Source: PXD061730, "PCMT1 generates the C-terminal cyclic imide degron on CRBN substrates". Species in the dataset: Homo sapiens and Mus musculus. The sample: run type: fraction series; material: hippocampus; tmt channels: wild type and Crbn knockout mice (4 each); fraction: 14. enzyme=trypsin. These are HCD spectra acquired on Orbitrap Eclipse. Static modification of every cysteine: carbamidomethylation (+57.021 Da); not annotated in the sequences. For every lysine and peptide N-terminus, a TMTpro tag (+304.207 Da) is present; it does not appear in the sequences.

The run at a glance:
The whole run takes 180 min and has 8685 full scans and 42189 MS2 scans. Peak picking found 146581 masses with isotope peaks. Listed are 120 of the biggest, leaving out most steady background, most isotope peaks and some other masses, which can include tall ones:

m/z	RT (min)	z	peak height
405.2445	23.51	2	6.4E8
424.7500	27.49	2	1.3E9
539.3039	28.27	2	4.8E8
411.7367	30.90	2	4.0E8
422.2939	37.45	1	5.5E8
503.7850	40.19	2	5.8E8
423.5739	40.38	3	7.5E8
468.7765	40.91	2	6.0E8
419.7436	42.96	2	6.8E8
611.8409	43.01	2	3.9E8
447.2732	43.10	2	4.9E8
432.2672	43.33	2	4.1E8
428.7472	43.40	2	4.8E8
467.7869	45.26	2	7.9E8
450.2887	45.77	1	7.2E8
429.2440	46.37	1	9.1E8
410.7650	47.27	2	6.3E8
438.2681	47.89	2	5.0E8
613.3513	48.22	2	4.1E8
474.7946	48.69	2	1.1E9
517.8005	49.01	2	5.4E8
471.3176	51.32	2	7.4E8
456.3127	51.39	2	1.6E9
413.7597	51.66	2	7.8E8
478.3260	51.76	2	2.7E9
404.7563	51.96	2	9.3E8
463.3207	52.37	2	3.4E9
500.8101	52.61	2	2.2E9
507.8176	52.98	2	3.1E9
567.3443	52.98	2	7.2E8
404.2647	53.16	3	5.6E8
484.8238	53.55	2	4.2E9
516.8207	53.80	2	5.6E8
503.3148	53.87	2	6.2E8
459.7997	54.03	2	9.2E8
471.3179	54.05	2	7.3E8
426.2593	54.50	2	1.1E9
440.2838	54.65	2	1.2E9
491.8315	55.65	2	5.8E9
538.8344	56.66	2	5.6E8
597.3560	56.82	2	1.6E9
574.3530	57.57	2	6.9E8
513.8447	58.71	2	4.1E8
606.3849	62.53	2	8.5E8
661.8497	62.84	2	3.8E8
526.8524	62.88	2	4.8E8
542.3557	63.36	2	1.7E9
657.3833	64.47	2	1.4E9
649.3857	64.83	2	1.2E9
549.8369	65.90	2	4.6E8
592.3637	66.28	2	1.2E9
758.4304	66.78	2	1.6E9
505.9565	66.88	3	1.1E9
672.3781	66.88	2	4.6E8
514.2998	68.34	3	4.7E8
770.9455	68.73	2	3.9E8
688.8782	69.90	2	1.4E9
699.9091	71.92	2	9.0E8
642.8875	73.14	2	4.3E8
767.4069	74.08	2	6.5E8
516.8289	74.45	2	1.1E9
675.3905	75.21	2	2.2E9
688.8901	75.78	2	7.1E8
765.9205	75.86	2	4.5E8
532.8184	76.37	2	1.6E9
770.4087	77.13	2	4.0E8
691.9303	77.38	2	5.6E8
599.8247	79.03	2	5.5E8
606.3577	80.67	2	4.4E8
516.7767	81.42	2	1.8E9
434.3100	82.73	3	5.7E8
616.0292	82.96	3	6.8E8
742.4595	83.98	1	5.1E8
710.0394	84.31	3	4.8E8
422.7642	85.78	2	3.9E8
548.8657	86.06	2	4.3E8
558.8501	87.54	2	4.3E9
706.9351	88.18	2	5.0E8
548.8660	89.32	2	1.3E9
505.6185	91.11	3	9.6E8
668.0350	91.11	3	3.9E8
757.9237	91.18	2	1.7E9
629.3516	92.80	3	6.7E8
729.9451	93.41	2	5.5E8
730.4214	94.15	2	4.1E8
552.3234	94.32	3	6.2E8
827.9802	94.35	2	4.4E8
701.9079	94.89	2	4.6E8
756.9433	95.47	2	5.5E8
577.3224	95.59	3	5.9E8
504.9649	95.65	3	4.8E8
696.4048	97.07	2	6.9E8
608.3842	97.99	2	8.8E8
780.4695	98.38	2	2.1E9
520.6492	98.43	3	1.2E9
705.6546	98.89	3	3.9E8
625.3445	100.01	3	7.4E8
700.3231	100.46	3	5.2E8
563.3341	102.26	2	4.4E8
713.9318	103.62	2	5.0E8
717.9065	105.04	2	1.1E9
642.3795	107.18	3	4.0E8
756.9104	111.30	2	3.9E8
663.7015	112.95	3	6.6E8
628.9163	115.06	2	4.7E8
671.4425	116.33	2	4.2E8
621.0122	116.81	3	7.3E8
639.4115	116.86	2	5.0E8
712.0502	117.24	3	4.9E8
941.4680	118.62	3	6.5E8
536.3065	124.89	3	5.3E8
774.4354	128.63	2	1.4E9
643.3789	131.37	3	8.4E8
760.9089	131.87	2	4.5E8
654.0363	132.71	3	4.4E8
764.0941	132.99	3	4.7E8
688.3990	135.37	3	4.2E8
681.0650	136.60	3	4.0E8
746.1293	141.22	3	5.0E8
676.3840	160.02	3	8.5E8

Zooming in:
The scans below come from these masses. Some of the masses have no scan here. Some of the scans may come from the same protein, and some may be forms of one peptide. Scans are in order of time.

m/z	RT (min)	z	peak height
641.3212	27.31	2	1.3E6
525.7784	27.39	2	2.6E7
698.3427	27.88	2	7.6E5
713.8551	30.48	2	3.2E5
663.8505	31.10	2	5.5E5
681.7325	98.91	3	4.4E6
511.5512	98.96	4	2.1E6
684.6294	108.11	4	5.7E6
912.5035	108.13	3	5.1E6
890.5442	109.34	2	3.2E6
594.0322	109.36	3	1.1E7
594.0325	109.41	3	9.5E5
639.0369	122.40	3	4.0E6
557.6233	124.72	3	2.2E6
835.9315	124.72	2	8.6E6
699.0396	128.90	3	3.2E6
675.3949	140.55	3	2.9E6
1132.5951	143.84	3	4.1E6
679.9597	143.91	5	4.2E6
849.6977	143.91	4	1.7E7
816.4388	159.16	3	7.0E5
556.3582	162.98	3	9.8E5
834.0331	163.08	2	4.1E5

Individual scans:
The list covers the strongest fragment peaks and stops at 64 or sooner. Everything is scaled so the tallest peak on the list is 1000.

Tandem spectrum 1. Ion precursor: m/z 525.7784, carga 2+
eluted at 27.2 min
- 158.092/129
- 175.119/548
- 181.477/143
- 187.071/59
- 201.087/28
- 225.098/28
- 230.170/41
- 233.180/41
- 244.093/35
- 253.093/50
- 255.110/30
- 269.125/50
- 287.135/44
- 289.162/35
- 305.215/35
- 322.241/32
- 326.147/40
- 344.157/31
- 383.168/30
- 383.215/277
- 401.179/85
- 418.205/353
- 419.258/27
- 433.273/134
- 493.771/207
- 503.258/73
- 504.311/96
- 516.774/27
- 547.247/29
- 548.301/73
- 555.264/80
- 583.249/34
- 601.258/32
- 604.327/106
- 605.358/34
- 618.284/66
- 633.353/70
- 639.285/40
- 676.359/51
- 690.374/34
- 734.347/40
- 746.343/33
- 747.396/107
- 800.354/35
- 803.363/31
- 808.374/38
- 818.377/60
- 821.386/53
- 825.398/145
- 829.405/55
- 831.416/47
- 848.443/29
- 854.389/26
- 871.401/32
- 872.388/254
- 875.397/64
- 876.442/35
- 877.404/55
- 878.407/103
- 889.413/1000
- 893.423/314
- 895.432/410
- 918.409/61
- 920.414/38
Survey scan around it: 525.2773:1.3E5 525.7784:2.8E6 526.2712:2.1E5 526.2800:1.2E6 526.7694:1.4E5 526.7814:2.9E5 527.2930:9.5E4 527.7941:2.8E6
What it could be:
1. QAEGGER [99%]
Assigned peaks: 158.092 -> y1-NH3+, 175.119 -> y1+, 244.093 -> internal EGG, 287.135 -> y2-NH3+, 305.215 -> cleaved tag, 344.157 -> y3-NH3+, 401.179 -> y4-NH3+, 418.205 -> y4+, 433.273 -> b1+, 504.311 -> b2+, 516.774 -> p-H2O++, 547.247 -> y5+, 601.258 -> y6-NH3+, 605.358 -> a3+, 618.284 -> y6+, 633.353 -> b3+, 690.374 -> b4+, 747.396 -> b5+, 848.443 -> a6+, 876.442 -> b6+

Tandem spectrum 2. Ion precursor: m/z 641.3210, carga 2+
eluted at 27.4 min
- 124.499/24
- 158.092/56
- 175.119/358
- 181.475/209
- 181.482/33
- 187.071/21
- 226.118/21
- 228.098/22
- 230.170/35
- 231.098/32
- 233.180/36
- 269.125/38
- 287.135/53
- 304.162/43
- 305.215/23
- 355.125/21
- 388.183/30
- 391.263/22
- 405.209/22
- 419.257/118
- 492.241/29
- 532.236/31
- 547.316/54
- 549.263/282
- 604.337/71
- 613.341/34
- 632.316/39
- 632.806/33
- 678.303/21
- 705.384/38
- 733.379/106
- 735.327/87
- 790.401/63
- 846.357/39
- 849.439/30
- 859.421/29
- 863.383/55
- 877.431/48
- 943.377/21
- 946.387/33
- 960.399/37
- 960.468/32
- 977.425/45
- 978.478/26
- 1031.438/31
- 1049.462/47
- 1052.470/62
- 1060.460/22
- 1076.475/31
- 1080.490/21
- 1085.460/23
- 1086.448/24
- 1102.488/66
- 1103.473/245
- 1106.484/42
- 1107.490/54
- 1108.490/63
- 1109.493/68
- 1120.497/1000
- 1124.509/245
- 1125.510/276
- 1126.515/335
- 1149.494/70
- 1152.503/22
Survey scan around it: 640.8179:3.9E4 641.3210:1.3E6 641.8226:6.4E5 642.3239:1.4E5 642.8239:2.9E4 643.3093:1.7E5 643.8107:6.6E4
What it could be:
1. NQGEGSTER [99%]
Assigned peaks: 158.092 -> y1-NH3+, 175.119 -> y1+, 287.135 -> y2-NH3+, 304.162 -> y2+, 305.215 -> cleaved tag, 388.183 -> y3-NH3+, 391.263 -> a1+, 405.209 -> y3+, 419.257 -> b1+, 492.241 -> y4+, 532.236 -> y5-NH3+, 547.316 -> b2+, 549.263 -> y5+, 604.337 -> b3+, 632.316 -> p-H2O++, 632.806 -> p-NH3++, 678.303 -> y6+, 705.384 -> a4+, 733.379 -> b4+, 735.327 -> y7+, 790.401 -> b5+, 846.357 -> y8-NH3+, 849.439 -> a6+, 859.421 -> b6-H2O+, 863.383 -> y8+, 877.431 -> b6+, 960.468 -> b7-H2O+, 978.478 -> b7+

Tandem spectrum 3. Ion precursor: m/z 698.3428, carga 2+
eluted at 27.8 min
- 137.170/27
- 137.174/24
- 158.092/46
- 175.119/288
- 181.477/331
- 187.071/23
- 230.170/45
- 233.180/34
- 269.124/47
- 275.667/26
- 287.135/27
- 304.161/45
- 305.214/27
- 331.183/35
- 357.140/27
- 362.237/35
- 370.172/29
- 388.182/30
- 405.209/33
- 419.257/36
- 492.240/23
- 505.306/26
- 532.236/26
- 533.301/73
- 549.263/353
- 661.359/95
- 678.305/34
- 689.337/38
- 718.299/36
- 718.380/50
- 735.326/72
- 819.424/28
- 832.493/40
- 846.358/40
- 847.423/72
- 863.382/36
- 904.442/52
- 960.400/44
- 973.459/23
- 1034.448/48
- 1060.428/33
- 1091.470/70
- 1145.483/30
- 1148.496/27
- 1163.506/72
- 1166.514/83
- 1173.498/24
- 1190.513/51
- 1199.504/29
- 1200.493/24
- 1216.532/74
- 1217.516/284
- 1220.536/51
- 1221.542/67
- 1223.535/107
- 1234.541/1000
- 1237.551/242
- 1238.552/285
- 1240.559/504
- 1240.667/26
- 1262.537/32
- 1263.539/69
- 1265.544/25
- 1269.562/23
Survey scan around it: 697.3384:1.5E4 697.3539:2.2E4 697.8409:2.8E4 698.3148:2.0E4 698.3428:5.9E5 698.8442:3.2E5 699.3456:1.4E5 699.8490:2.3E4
Relative to scan 2, the neutral mass is about 114.04 Da heavier. Shared peaks include scan 2's y1+, y2+, y3+, y4+, y5+, y6+, y7+ and y8+. Shifted by that mass: scan 2's b1+ to 533.301 (b3+ here), b2+ to 661.359 (b4+ here), b3+ to 718.380 (b5+ here), b4+ to 847.423 (b6+ here), b5+ to 904.442 (b7+ here).
What it could be:
1. GGNQGEGSTER [99%]
Assigned peaks: 158.092 -> y1-NH3+, 175.119 -> y1+, 287.135 -> y2-NH3+, 304.161 -> y2+, 305.214 -> cleaved tag, 362.237 -> b1+, 388.182 -> y3-NH3+, 405.209 -> y3+, 419.257 -> b2+, 492.240 -> y4+, 505.306 -> a3+, 532.236 -> y5-NH3+, 533.301 -> b3+, 549.263 -> y5+, 661.359 -> b4+, 678.305 -> y6+, 689.337 -> p-H2O++, 718.299 -> y7-NH3+, 718.380 -> b5+, 735.326 -> y7+, 819.424 -> a6+, 846.358 -> y8-NH3+, 847.423 -> b6+, 863.382 -> y8+, 904.442 -> b7+, 960.400 -> y9-NH3+, 973.459 -> b8-H2O+, 1034.448 -> y10+

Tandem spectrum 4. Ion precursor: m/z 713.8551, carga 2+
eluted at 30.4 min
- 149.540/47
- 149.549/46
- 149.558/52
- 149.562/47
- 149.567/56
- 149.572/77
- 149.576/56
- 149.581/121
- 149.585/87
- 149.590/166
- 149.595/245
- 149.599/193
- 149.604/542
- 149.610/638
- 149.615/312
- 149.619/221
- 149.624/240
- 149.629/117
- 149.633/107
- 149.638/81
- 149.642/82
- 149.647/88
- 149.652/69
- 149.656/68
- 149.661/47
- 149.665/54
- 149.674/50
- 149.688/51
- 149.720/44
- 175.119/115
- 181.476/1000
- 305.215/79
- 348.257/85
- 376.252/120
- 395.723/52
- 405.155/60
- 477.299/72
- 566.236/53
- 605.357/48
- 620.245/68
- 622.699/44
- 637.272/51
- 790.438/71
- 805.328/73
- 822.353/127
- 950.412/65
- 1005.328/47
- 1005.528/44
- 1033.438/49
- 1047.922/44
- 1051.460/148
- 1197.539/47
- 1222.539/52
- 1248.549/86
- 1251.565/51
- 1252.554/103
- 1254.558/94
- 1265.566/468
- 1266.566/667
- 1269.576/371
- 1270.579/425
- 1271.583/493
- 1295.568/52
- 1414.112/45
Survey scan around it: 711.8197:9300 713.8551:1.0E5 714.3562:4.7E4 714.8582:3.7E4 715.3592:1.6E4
What it could be:
1. ATQGQAGSCSR [90%]
Assigned peaks: 175.119 -> y1+, 305.215 -> cleaved tag, 348.257 -> a1+, 376.252 -> b1+, 405.155 -> y3-NH3+, 477.299 -> b2+, 566.236 -> y5+, 605.357 -> b3+, 620.245 -> y6-NH3+, 637.272 -> y6+, 790.438 -> b5+, 805.328 -> y8-NH3+, 822.353 -> y8+, 950.412 -> y9+, 1005.528 -> b8+, 1051.460 -> y10+

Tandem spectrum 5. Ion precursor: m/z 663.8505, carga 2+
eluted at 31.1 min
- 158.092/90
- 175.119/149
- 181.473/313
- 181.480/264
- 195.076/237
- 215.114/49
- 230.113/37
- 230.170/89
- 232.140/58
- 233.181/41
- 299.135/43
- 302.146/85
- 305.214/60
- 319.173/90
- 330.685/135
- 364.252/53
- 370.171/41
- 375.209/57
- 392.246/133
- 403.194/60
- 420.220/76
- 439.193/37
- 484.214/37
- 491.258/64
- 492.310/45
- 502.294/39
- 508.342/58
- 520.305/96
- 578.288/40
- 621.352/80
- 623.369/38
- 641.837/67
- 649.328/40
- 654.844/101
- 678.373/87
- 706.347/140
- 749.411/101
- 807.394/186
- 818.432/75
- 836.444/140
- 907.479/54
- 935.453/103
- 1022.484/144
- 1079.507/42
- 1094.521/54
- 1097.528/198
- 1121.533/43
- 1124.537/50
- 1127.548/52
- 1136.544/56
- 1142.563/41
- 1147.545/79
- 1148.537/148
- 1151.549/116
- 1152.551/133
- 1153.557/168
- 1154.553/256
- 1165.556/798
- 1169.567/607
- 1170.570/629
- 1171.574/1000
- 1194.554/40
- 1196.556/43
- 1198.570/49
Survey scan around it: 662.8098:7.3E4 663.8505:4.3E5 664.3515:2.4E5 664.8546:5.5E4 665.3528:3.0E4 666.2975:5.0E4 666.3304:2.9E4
What it could be:
1. SQTGASATSGR [99%]
Assigned peaks: 158.092 -> y1-NH3+, 175.119 -> y1+, 215.114 -> y2-NH3+, 230.113 -> internal TGA, 232.140 -> y2+, 302.146 -> y3-NH3+, 305.214 -> cleaved tag, 319.173 -> y3+, 364.252 -> a1+, 392.246 -> b1+, 403.194 -> y4-NH3+, 420.220 -> y4+, 491.258 -> y5+, 492.310 -> a2+, 502.294 -> b2-H2O+, 520.305 -> b2+, 578.288 -> y6+, 621.352 -> b3+, 649.328 -> y7+, 654.844 -> p-H2O++, 678.373 -> b4+, 706.347 -> y8+, 749.411 -> b5+, 807.394 -> y9+, 818.432 -> b6-H2O+, 836.444 -> b6+, 907.479 -> b7+, 935.453 -> y10+

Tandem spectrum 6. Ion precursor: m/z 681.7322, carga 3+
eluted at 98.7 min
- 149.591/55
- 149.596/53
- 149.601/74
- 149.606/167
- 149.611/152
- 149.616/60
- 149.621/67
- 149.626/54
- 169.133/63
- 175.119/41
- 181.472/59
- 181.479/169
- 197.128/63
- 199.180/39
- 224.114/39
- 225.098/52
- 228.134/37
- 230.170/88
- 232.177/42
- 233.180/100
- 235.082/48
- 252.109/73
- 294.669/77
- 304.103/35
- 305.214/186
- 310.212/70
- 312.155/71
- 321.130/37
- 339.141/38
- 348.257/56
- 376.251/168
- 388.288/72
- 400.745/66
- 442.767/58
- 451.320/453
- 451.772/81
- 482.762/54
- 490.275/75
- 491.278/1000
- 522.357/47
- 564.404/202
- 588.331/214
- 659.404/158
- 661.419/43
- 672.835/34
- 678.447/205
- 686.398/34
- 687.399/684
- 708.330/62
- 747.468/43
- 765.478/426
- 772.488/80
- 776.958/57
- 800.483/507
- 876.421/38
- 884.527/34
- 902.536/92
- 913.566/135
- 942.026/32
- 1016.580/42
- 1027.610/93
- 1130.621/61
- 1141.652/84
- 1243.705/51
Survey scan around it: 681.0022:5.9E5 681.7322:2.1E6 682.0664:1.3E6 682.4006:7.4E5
What it could be:
1. ADPVLLNNHSNLK [99%]
Assigned peaks: 169.133 -> internal PV-CO, 197.128 -> internal PV, 224.114 -> internal NH-CO, 225.098 -> internal HS, 228.134 -> internal LN, 252.109 -> internal NH, 305.214 -> cleaved tag, 310.212 -> internal PVL, 312.155 -> internal DPV, 321.130 -> internal NHS-H2O, 339.141 -> internal NHS, 348.257 -> a1+, 376.251 -> b1+, 442.767 -> y5-H2O++, 451.320 -> y1+, 451.772 -> y5++, 491.278 -> b2+, 564.404 -> y2+, 588.331 -> b3+, 659.404 -> a4+, 661.419 -> y3-NH3+, 678.447 -> y3+, 687.399 -> b4+, 747.468 -> y4-H2O+, 765.478 -> y4+, 772.488 -> a5+, 776.958 -> y11++, 800.483 -> b5+, 884.527 -> y5-H2O+, 902.536 -> y5+, 913.566 -> b6+, 1016.580 -> y6+, 1027.610 -> b7+, 1130.621 -> y7+, 1141.652 -> b8+, 1243.705 -> y8+

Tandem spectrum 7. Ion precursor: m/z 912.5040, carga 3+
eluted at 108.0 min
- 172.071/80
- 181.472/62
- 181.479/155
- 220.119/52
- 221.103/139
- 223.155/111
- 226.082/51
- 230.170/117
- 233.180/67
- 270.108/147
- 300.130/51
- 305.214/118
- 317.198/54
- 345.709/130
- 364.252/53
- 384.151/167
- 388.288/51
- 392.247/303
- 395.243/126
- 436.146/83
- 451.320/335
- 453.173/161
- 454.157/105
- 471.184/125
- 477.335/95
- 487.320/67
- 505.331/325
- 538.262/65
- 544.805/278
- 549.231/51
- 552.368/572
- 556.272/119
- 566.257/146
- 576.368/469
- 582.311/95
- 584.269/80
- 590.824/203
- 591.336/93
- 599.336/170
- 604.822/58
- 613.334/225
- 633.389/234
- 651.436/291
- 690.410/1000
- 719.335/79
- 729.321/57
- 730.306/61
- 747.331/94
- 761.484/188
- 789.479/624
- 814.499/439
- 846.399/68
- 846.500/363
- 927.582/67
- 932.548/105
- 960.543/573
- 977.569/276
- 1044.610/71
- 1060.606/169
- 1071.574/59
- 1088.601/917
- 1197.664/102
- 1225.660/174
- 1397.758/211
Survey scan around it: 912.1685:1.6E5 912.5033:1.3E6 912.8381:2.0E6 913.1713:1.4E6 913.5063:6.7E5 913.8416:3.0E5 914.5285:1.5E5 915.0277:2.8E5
What it could be:
1. SIAGGVGNQHIPGDNSIYVTK [99%]
Assigned peaks: 172.071 -> internal GN, 270.108 -> internal PGD, 300.130 -> internal GNQ, 305.214 -> cleaved tag, 364.252 -> a1+, 384.151 -> internal PGDN, 392.247 -> b1+, 451.320 -> y1+, 471.184 -> internal PGDNS, 477.335 -> a2+, 487.320 -> b2-H2O+, 505.331 -> b2+, 552.368 -> y2+, 576.368 -> b3+, 584.269 -> internal PGDNSI, 604.822 -> b10-NH3++, 613.334 -> b10++, 633.389 -> b4+, 651.436 -> y3+, 690.410 -> b5+, 761.484 -> a6+, 789.479 -> b6+, 814.499 -> y4+, 846.500 -> b7+, 927.582 -> y5+, 932.548 -> a8+, 960.543 -> b8+, 1060.606 -> a9+, 1071.574 -> b9-NH3+, 1088.601 -> b9+, 1197.664 -> a10+, 1225.660 -> b10+, 1397.758 -> y10+

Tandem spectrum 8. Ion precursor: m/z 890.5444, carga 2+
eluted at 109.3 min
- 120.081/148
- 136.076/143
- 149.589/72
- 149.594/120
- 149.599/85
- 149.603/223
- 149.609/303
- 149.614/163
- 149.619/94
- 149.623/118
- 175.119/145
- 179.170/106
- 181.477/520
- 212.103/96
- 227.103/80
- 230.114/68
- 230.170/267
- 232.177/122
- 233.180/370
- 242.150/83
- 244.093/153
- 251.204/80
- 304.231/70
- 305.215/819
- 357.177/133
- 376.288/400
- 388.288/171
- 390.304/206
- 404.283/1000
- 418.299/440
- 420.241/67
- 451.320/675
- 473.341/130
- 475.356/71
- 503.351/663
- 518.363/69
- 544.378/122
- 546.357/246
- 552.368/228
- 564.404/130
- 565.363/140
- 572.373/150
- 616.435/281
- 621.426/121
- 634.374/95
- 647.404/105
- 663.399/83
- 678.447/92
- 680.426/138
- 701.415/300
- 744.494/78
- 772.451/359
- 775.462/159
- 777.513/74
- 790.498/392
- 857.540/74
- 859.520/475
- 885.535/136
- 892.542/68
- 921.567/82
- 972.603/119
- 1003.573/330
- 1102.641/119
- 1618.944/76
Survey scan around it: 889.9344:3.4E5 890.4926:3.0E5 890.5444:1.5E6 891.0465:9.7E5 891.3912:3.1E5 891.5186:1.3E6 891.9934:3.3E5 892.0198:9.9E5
What it could be:
1. VVIQDLQQTK [99%]
Assigned peaks: 305.215 -> cleaved tag, 357.177 -> internal IQD, 376.288 -> a1+, 404.283 -> b1+, 451.320 -> y1+, 475.356 -> a2+, 503.351 -> b2+, 552.368 -> y2+, 616.435 -> b3+, 663.399 -> y3-NH3+, 680.426 -> y3+, 744.494 -> b4+, 859.520 -> b5+, 921.567 -> y5+, 972.603 -> b6+

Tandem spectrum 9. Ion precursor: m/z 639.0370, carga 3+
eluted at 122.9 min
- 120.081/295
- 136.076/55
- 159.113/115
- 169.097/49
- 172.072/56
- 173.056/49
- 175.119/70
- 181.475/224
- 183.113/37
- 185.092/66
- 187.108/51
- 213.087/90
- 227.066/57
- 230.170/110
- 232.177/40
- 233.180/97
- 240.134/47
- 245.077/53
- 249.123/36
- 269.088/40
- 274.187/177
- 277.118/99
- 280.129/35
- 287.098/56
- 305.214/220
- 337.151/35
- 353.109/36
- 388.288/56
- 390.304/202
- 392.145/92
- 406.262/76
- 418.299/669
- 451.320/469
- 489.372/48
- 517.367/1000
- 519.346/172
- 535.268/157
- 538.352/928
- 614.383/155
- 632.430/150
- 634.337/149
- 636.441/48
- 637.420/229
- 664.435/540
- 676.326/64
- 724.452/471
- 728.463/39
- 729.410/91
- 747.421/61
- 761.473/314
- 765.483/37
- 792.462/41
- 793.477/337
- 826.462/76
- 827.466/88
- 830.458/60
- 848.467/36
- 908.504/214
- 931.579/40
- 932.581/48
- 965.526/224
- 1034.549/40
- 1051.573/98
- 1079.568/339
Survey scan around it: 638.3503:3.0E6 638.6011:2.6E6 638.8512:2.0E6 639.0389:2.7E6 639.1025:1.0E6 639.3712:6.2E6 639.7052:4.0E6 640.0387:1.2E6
What it could be:
1. TLLELGASPDYK [99%]
Assigned peaks: 136.076 -> imm Y, 305.214 -> cleaved tag, 406.262 -> b1+, 451.320 -> y1+, 519.346 -> b2+, 614.383 -> y2+, 632.430 -> b3+, 729.410 -> y3+, 761.473 -> b4+, 826.462 -> y4+, 931.579 -> b6+

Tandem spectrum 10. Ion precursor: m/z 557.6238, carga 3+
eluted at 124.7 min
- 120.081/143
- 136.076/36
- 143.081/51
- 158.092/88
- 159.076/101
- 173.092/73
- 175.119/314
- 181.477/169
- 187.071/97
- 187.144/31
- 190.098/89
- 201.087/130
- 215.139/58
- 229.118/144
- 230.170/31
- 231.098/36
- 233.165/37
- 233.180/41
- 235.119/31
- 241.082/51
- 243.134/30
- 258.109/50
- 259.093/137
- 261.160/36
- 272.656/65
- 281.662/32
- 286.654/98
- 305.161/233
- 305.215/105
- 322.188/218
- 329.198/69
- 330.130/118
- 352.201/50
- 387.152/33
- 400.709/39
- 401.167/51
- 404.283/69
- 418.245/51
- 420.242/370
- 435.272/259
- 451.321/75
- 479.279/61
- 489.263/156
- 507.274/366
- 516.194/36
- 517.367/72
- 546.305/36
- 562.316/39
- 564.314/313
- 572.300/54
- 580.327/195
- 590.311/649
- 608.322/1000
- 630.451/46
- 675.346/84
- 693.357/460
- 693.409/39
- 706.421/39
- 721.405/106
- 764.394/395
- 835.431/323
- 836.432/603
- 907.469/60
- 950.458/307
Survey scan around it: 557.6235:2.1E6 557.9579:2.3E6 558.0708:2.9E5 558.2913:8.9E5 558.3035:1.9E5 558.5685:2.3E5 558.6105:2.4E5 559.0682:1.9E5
What it could be:
1. DSTLDAAEEIFR [99%]
Assigned peaks: 120.081 -> imm F, 143.081 -> internal AA, 158.092 -> y1-NH3+, 159.076 -> internal DA-CO, 173.092 -> internal AE-CO, 175.119 -> y1+, 187.071 -> internal DA, 187.144 -> internal TL-CO, 201.087 -> internal AE, 215.139 -> internal TL, 229.118 -> internal LD, 231.098 -> internal EE-CO, 233.165 -> internal IF-CO, 241.082 -> internal EE-H2O, 243.134 -> internal EI, 258.109 -> internal DAA, 259.093 -> internal EE, 261.160 -> internal IF, 305.161 -> y2-NH3+, 305.215 -> cleaved tag, 322.188 -> y2+, 330.130 -> internal AEE, 387.152 -> internal DAAE, 401.167 -> internal AAEE, 418.245 -> y3-NH3+, 420.242 -> b1+, 435.272 -> y3+, 479.279 -> a2+, 489.263 -> b2-H2O+, 507.274 -> b2+, 546.305 -> y4-H2O+, 564.314 -> y4+, 580.327 -> a3+, 590.311 -> b3-H2O+, 608.322 -> b3+, 675.346 -> y5-H2O+, 693.357 -> y5+, 693.409 -> a4+, 721.405 -> b4+, 764.394 -> y6+, 835.431 -> y7+, 836.432 -> b5+, 907.469 -> b6+, 950.458 -> y8+

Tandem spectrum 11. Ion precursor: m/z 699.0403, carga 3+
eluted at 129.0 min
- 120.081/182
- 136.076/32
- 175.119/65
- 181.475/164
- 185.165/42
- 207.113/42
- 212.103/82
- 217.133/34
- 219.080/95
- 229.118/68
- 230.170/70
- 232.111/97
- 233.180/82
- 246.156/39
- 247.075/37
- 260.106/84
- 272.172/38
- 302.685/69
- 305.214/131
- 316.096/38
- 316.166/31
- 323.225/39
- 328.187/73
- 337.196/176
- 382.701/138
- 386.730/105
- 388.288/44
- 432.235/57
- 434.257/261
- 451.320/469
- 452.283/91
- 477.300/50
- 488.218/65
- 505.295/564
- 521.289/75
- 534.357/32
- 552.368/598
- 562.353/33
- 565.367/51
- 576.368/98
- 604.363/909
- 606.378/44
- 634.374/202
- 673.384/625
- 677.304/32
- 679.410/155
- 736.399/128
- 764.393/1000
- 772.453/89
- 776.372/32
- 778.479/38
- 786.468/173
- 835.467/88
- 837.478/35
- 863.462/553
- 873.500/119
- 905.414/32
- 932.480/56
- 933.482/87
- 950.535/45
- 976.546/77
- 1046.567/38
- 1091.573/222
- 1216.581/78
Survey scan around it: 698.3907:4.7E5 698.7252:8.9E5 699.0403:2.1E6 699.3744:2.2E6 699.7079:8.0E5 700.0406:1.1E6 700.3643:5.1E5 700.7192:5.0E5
What it could be:
1. EAVCVIDMSSFTK [99%]
Assigned peaks: 120.081 -> imm F, 219.080 -> internal MS, 229.118 -> internal ID, 232.111 -> internal VC-CO, 247.075 -> internal DM, 260.106 -> internal VC, 305.214 -> cleaved tag, 328.187 -> internal VID, 434.257 -> b1+, 451.320 -> y1+, 477.300 -> a2+, 488.218 -> internal CVID, 505.295 -> b2+, 534.357 -> y2-H2O+, 552.368 -> y2+, 576.368 -> a3+, 604.363 -> b3+, 736.399 -> a4+, 764.393 -> b4+, 786.468 -> y4+, 835.467 -> a5+, 863.462 -> b5+, 873.500 -> y5+, 976.546 -> b6+, 1091.573 -> b7+

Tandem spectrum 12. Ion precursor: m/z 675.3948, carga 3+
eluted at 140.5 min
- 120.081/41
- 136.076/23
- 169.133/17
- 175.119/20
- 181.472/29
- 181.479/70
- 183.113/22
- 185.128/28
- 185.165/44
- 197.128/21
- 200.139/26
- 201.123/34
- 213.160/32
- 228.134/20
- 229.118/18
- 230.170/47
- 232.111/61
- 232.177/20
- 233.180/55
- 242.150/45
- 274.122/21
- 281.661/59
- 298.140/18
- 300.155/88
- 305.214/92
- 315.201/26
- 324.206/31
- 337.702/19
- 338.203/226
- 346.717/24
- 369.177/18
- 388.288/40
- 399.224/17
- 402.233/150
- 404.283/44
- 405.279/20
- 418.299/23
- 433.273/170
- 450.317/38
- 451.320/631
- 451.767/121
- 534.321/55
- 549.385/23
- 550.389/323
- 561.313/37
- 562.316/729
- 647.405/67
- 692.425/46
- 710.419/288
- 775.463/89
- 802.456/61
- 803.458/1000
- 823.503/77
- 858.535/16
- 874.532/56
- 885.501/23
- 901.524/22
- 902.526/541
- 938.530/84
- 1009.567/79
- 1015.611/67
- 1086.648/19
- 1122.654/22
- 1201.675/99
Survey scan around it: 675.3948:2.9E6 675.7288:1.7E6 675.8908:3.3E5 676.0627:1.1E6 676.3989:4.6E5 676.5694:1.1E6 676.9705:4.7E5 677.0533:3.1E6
What it could be:
1. QELQVIADLCVK [99%]
Assigned peaks: 185.128 -> internal IA, 185.165 -> internal VI-CO, 200.139 -> internal QV-CO, 201.123 -> internal DL-CO, 213.160 -> internal VI, 228.134 -> internal QV, 229.118 -> internal DL, 242.150 -> internal LQ, 274.122 -> internal LC, 300.155 -> internal IAD, 305.214 -> cleaved tag, 399.224 -> internal VIAD, 405.279 -> a1+, 433.273 -> b1+, 451.320 -> y1+, 534.321 -> a2+, 550.389 -> y2+, 562.316 -> b2+, 647.405 -> a3+, 710.419 -> y3+, 775.463 -> a4+, 803.458 -> b4+, 823.503 -> y4+, 874.532 -> a5+, 885.501 -> b5-NH3+, 902.526 -> b5+, 938.530 -> y5+, 1009.567 -> y6+, 1015.611 -> b6+, 1086.648 -> b7+, 1122.654 -> y7+, 1201.675 -> b8+

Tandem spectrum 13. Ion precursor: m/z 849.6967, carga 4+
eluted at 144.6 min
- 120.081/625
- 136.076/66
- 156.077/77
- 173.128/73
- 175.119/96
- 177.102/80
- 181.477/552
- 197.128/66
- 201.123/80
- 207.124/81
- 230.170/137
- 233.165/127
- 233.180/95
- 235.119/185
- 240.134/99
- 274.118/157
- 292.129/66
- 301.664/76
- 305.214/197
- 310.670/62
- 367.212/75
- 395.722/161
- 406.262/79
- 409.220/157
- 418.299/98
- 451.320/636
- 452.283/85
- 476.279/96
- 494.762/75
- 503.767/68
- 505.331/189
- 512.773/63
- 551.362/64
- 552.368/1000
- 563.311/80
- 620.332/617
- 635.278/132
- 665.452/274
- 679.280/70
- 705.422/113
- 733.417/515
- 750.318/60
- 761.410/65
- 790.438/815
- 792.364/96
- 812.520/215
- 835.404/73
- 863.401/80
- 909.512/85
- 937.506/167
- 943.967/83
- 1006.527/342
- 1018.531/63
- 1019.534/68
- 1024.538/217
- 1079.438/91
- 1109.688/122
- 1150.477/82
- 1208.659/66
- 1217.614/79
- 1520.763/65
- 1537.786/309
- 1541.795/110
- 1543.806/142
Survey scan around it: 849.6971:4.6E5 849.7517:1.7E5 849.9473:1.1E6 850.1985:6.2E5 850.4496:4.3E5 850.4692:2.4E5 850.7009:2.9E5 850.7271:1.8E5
What it could be:
1. GNSGLGFSIAGGTDNPHIGDDPSIFITK [99%]
Assigned peaks: 120.081 -> imm F, 173.128 -> internal SI-CO, 201.123 -> internal SI, 207.124 -> internal PH-CO, 235.119 -> internal PH, 274.118 -> internal GFS-H2O, 292.129 -> internal GFS, 305.214 -> cleaved tag, 451.320 -> y1+, 476.279 -> b2+, 552.368 -> y2+, 563.311 -> b3+, 620.332 -> b4+, 635.278 -> internal PHIGDD, 665.452 -> y3+, 705.422 -> a5+, 733.417 -> b5+, 790.438 -> b6+, 812.520 -> y4+, 909.512 -> a7+, 937.506 -> b7+, 943.967 -> b17++, 1006.527 -> b8-H2O+, 1024.538 -> b8+, 1109.688 -> y7+, 1208.659 -> b10+, 1520.763 -> b14-H2O+

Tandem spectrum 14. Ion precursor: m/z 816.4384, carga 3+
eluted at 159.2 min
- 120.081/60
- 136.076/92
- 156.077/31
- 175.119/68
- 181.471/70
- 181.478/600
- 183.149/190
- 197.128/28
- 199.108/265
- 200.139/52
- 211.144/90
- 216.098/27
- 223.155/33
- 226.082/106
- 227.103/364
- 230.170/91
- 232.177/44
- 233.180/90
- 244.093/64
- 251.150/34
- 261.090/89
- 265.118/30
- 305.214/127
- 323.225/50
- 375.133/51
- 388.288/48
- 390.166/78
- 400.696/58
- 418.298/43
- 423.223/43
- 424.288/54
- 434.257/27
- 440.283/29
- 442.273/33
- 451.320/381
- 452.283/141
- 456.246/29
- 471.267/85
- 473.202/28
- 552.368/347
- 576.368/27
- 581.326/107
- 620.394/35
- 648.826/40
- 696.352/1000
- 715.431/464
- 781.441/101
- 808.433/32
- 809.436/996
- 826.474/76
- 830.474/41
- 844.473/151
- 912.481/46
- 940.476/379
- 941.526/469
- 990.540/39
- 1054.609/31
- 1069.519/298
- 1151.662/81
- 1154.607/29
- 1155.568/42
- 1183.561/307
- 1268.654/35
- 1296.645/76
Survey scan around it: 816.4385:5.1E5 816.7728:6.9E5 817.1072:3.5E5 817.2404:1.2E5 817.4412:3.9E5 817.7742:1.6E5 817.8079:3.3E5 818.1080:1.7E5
What it could be:
1. FEDLMENLPLPEYTK [99%]
Assigned peaks: 120.081 -> imm F, 136.076 -> imm Y, 183.149 -> internal LP-CO, 199.108 -> internal PE-CO, 211.144 -> internal LP, 216.098 -> internal EN-CO, 226.082 -> internal EN-H2O, 227.103 -> internal PE, 244.093 -> internal EN, 261.090 -> internal ME, 265.118 -> internal YT, 305.214 -> cleaved tag, 375.133 -> internal MEN, 390.166 -> internal PEY, 424.288 -> a1+, 451.320 -> y1+, 452.283 -> b1+, 471.267 -> y5++, 552.368 -> y2+, 581.326 -> b2+, 696.352 -> b3+, 715.431 -> y3+, 781.441 -> a4+, 809.436 -> b4+, 844.473 -> y4+, 912.481 -> a5+, 940.476 -> b5+, 941.526 -> y5+, 1054.609 -> y6+, 1069.519 -> b6+, 1151.662 -> y7+, 1155.568 -> a7+, 1183.561 -> b7+, 1268.654 -> a8+, 1296.645 -> b8+

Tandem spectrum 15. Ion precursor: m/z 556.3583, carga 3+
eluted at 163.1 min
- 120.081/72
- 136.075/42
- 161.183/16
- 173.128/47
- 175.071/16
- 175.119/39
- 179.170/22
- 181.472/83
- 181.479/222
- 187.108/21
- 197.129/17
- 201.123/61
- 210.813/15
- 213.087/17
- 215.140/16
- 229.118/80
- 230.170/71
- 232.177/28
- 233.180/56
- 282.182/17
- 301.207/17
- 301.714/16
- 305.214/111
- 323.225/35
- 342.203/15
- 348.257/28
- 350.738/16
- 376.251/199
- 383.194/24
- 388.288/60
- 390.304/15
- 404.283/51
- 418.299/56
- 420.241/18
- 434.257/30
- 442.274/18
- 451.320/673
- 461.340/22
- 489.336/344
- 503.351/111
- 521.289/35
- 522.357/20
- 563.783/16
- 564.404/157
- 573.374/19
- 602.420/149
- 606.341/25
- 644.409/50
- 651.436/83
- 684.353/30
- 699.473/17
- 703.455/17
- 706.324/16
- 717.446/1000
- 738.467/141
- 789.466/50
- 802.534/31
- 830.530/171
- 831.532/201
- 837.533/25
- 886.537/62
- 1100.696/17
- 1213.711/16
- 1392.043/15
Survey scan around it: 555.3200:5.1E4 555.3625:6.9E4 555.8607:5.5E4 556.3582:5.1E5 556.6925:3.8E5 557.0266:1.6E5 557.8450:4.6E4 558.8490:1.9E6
What it could be:
1. ALIDIVSSLK [99%]
Assigned peaks: 173.128 -> internal SL-CO, 175.071 -> internal SS, 187.108 -> internal VS, 201.123 -> internal SL, 229.118 -> internal ID, 305.214 -> cleaved tag, 342.203 -> internal LID, 348.257 -> a1+, 376.251 -> b1+, 451.320 -> y1+, 461.340 -> a2+, 489.336 -> b2+, 564.404 -> y2+, 602.420 -> b3+, 651.436 -> y3+, 717.446 -> b4+, 738.467 -> y4+, 802.534 -> a5+, 830.530 -> b5+, 837.533 -> y5+

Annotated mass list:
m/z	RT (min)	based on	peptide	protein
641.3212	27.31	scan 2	NQGEGSTER	Fads2
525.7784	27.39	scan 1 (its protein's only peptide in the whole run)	QAEGGER	Exosc6 (rests on one peptide)
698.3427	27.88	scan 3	GGNQGEGSTER	Fads2
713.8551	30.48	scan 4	ATQGQAGSCSR	Eif4b
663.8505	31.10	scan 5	SQTGASATSGR	Eif4b
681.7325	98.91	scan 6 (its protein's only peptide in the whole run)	ADPVLLNNHSNLK	Cend1 (rests on one peptide)
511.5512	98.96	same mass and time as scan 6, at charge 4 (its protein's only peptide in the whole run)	ADPVLLNNHSNLK	Cend1 (rests on one peptide)
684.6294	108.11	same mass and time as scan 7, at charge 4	SIAGGVGNQHIPGDNSIYVTK	Dlg4 (or a close relative)
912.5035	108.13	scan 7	SIAGGVGNQHIPGDNSIYVTK	Dlg4 (or a close relative)
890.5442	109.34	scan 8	VVIQDLQQTK	Shank2
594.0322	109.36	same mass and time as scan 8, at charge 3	VVIQDLQQTK	Shank2
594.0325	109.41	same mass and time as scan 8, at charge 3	VVIQDLQQTK	Shank2
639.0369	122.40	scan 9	TLLELGASPDYK	Shank2
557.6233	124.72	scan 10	DSTLDAAEEIFR	Kyat3
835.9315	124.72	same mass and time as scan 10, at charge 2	DSTLDAAEEIFR	Kyat3
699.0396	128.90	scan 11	EAVCVIDMSSFTK	Pdpr
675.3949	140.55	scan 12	QELQVIADLCVK	Kyat3
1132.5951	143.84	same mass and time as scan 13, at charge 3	GNSGLGFSIAGGTDNPHIGDDPSIFITK	Dlg4
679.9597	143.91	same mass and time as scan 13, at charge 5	GNSGLGFSIAGGTDNPHIGDDPSIFITK	Dlg4
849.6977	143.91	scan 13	GNSGLGFSIAGGTDNPHIGDDPSIFITK	Dlg4
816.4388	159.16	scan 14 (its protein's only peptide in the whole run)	FEDLMENLPLPEYTK	Kdm3b (rests on one peptide)
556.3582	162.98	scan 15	ALIDIVSSLK	Fads2
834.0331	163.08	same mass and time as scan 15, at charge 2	ALIDIVSSLK	Fads2

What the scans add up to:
- Scans 2, 3 and 15: 3 peptides of Acyl-CoA 6-desaturase (Fads2, Q9Z0R9). These scans cover residues 4-14 and 422-431 of its 444 residues.
- Scans 4 and 5: 2 peptides of Eukaryotic translation initiation factor 4B (Eif4b, Q8BGD9). These scans cover residues 425-435 and 535-545 of its 611 residues.
- Scans 7 and 13: 2 peptides of Disks large homolog 4 (Dlg4, Q62108). These scans cover residues 71-98 and 173-193 of its 724 residues. 1 of the peptides could also come from a close relative.
- Scans 8 and 9: 2 peptides of SH3 and multiple ankyrin repeat domains 2 (Shank2, D3Z5K8). These scans cover residues 61-70 and 249-260 of its 1841 residues.
- Scans 10 and 12: 2 peptides of Kynurenine--oxoglutarate transaminase 3 (Kyat3, Q71RI9). These scans cover residues 228-239 and 437-448 of its 455 residues.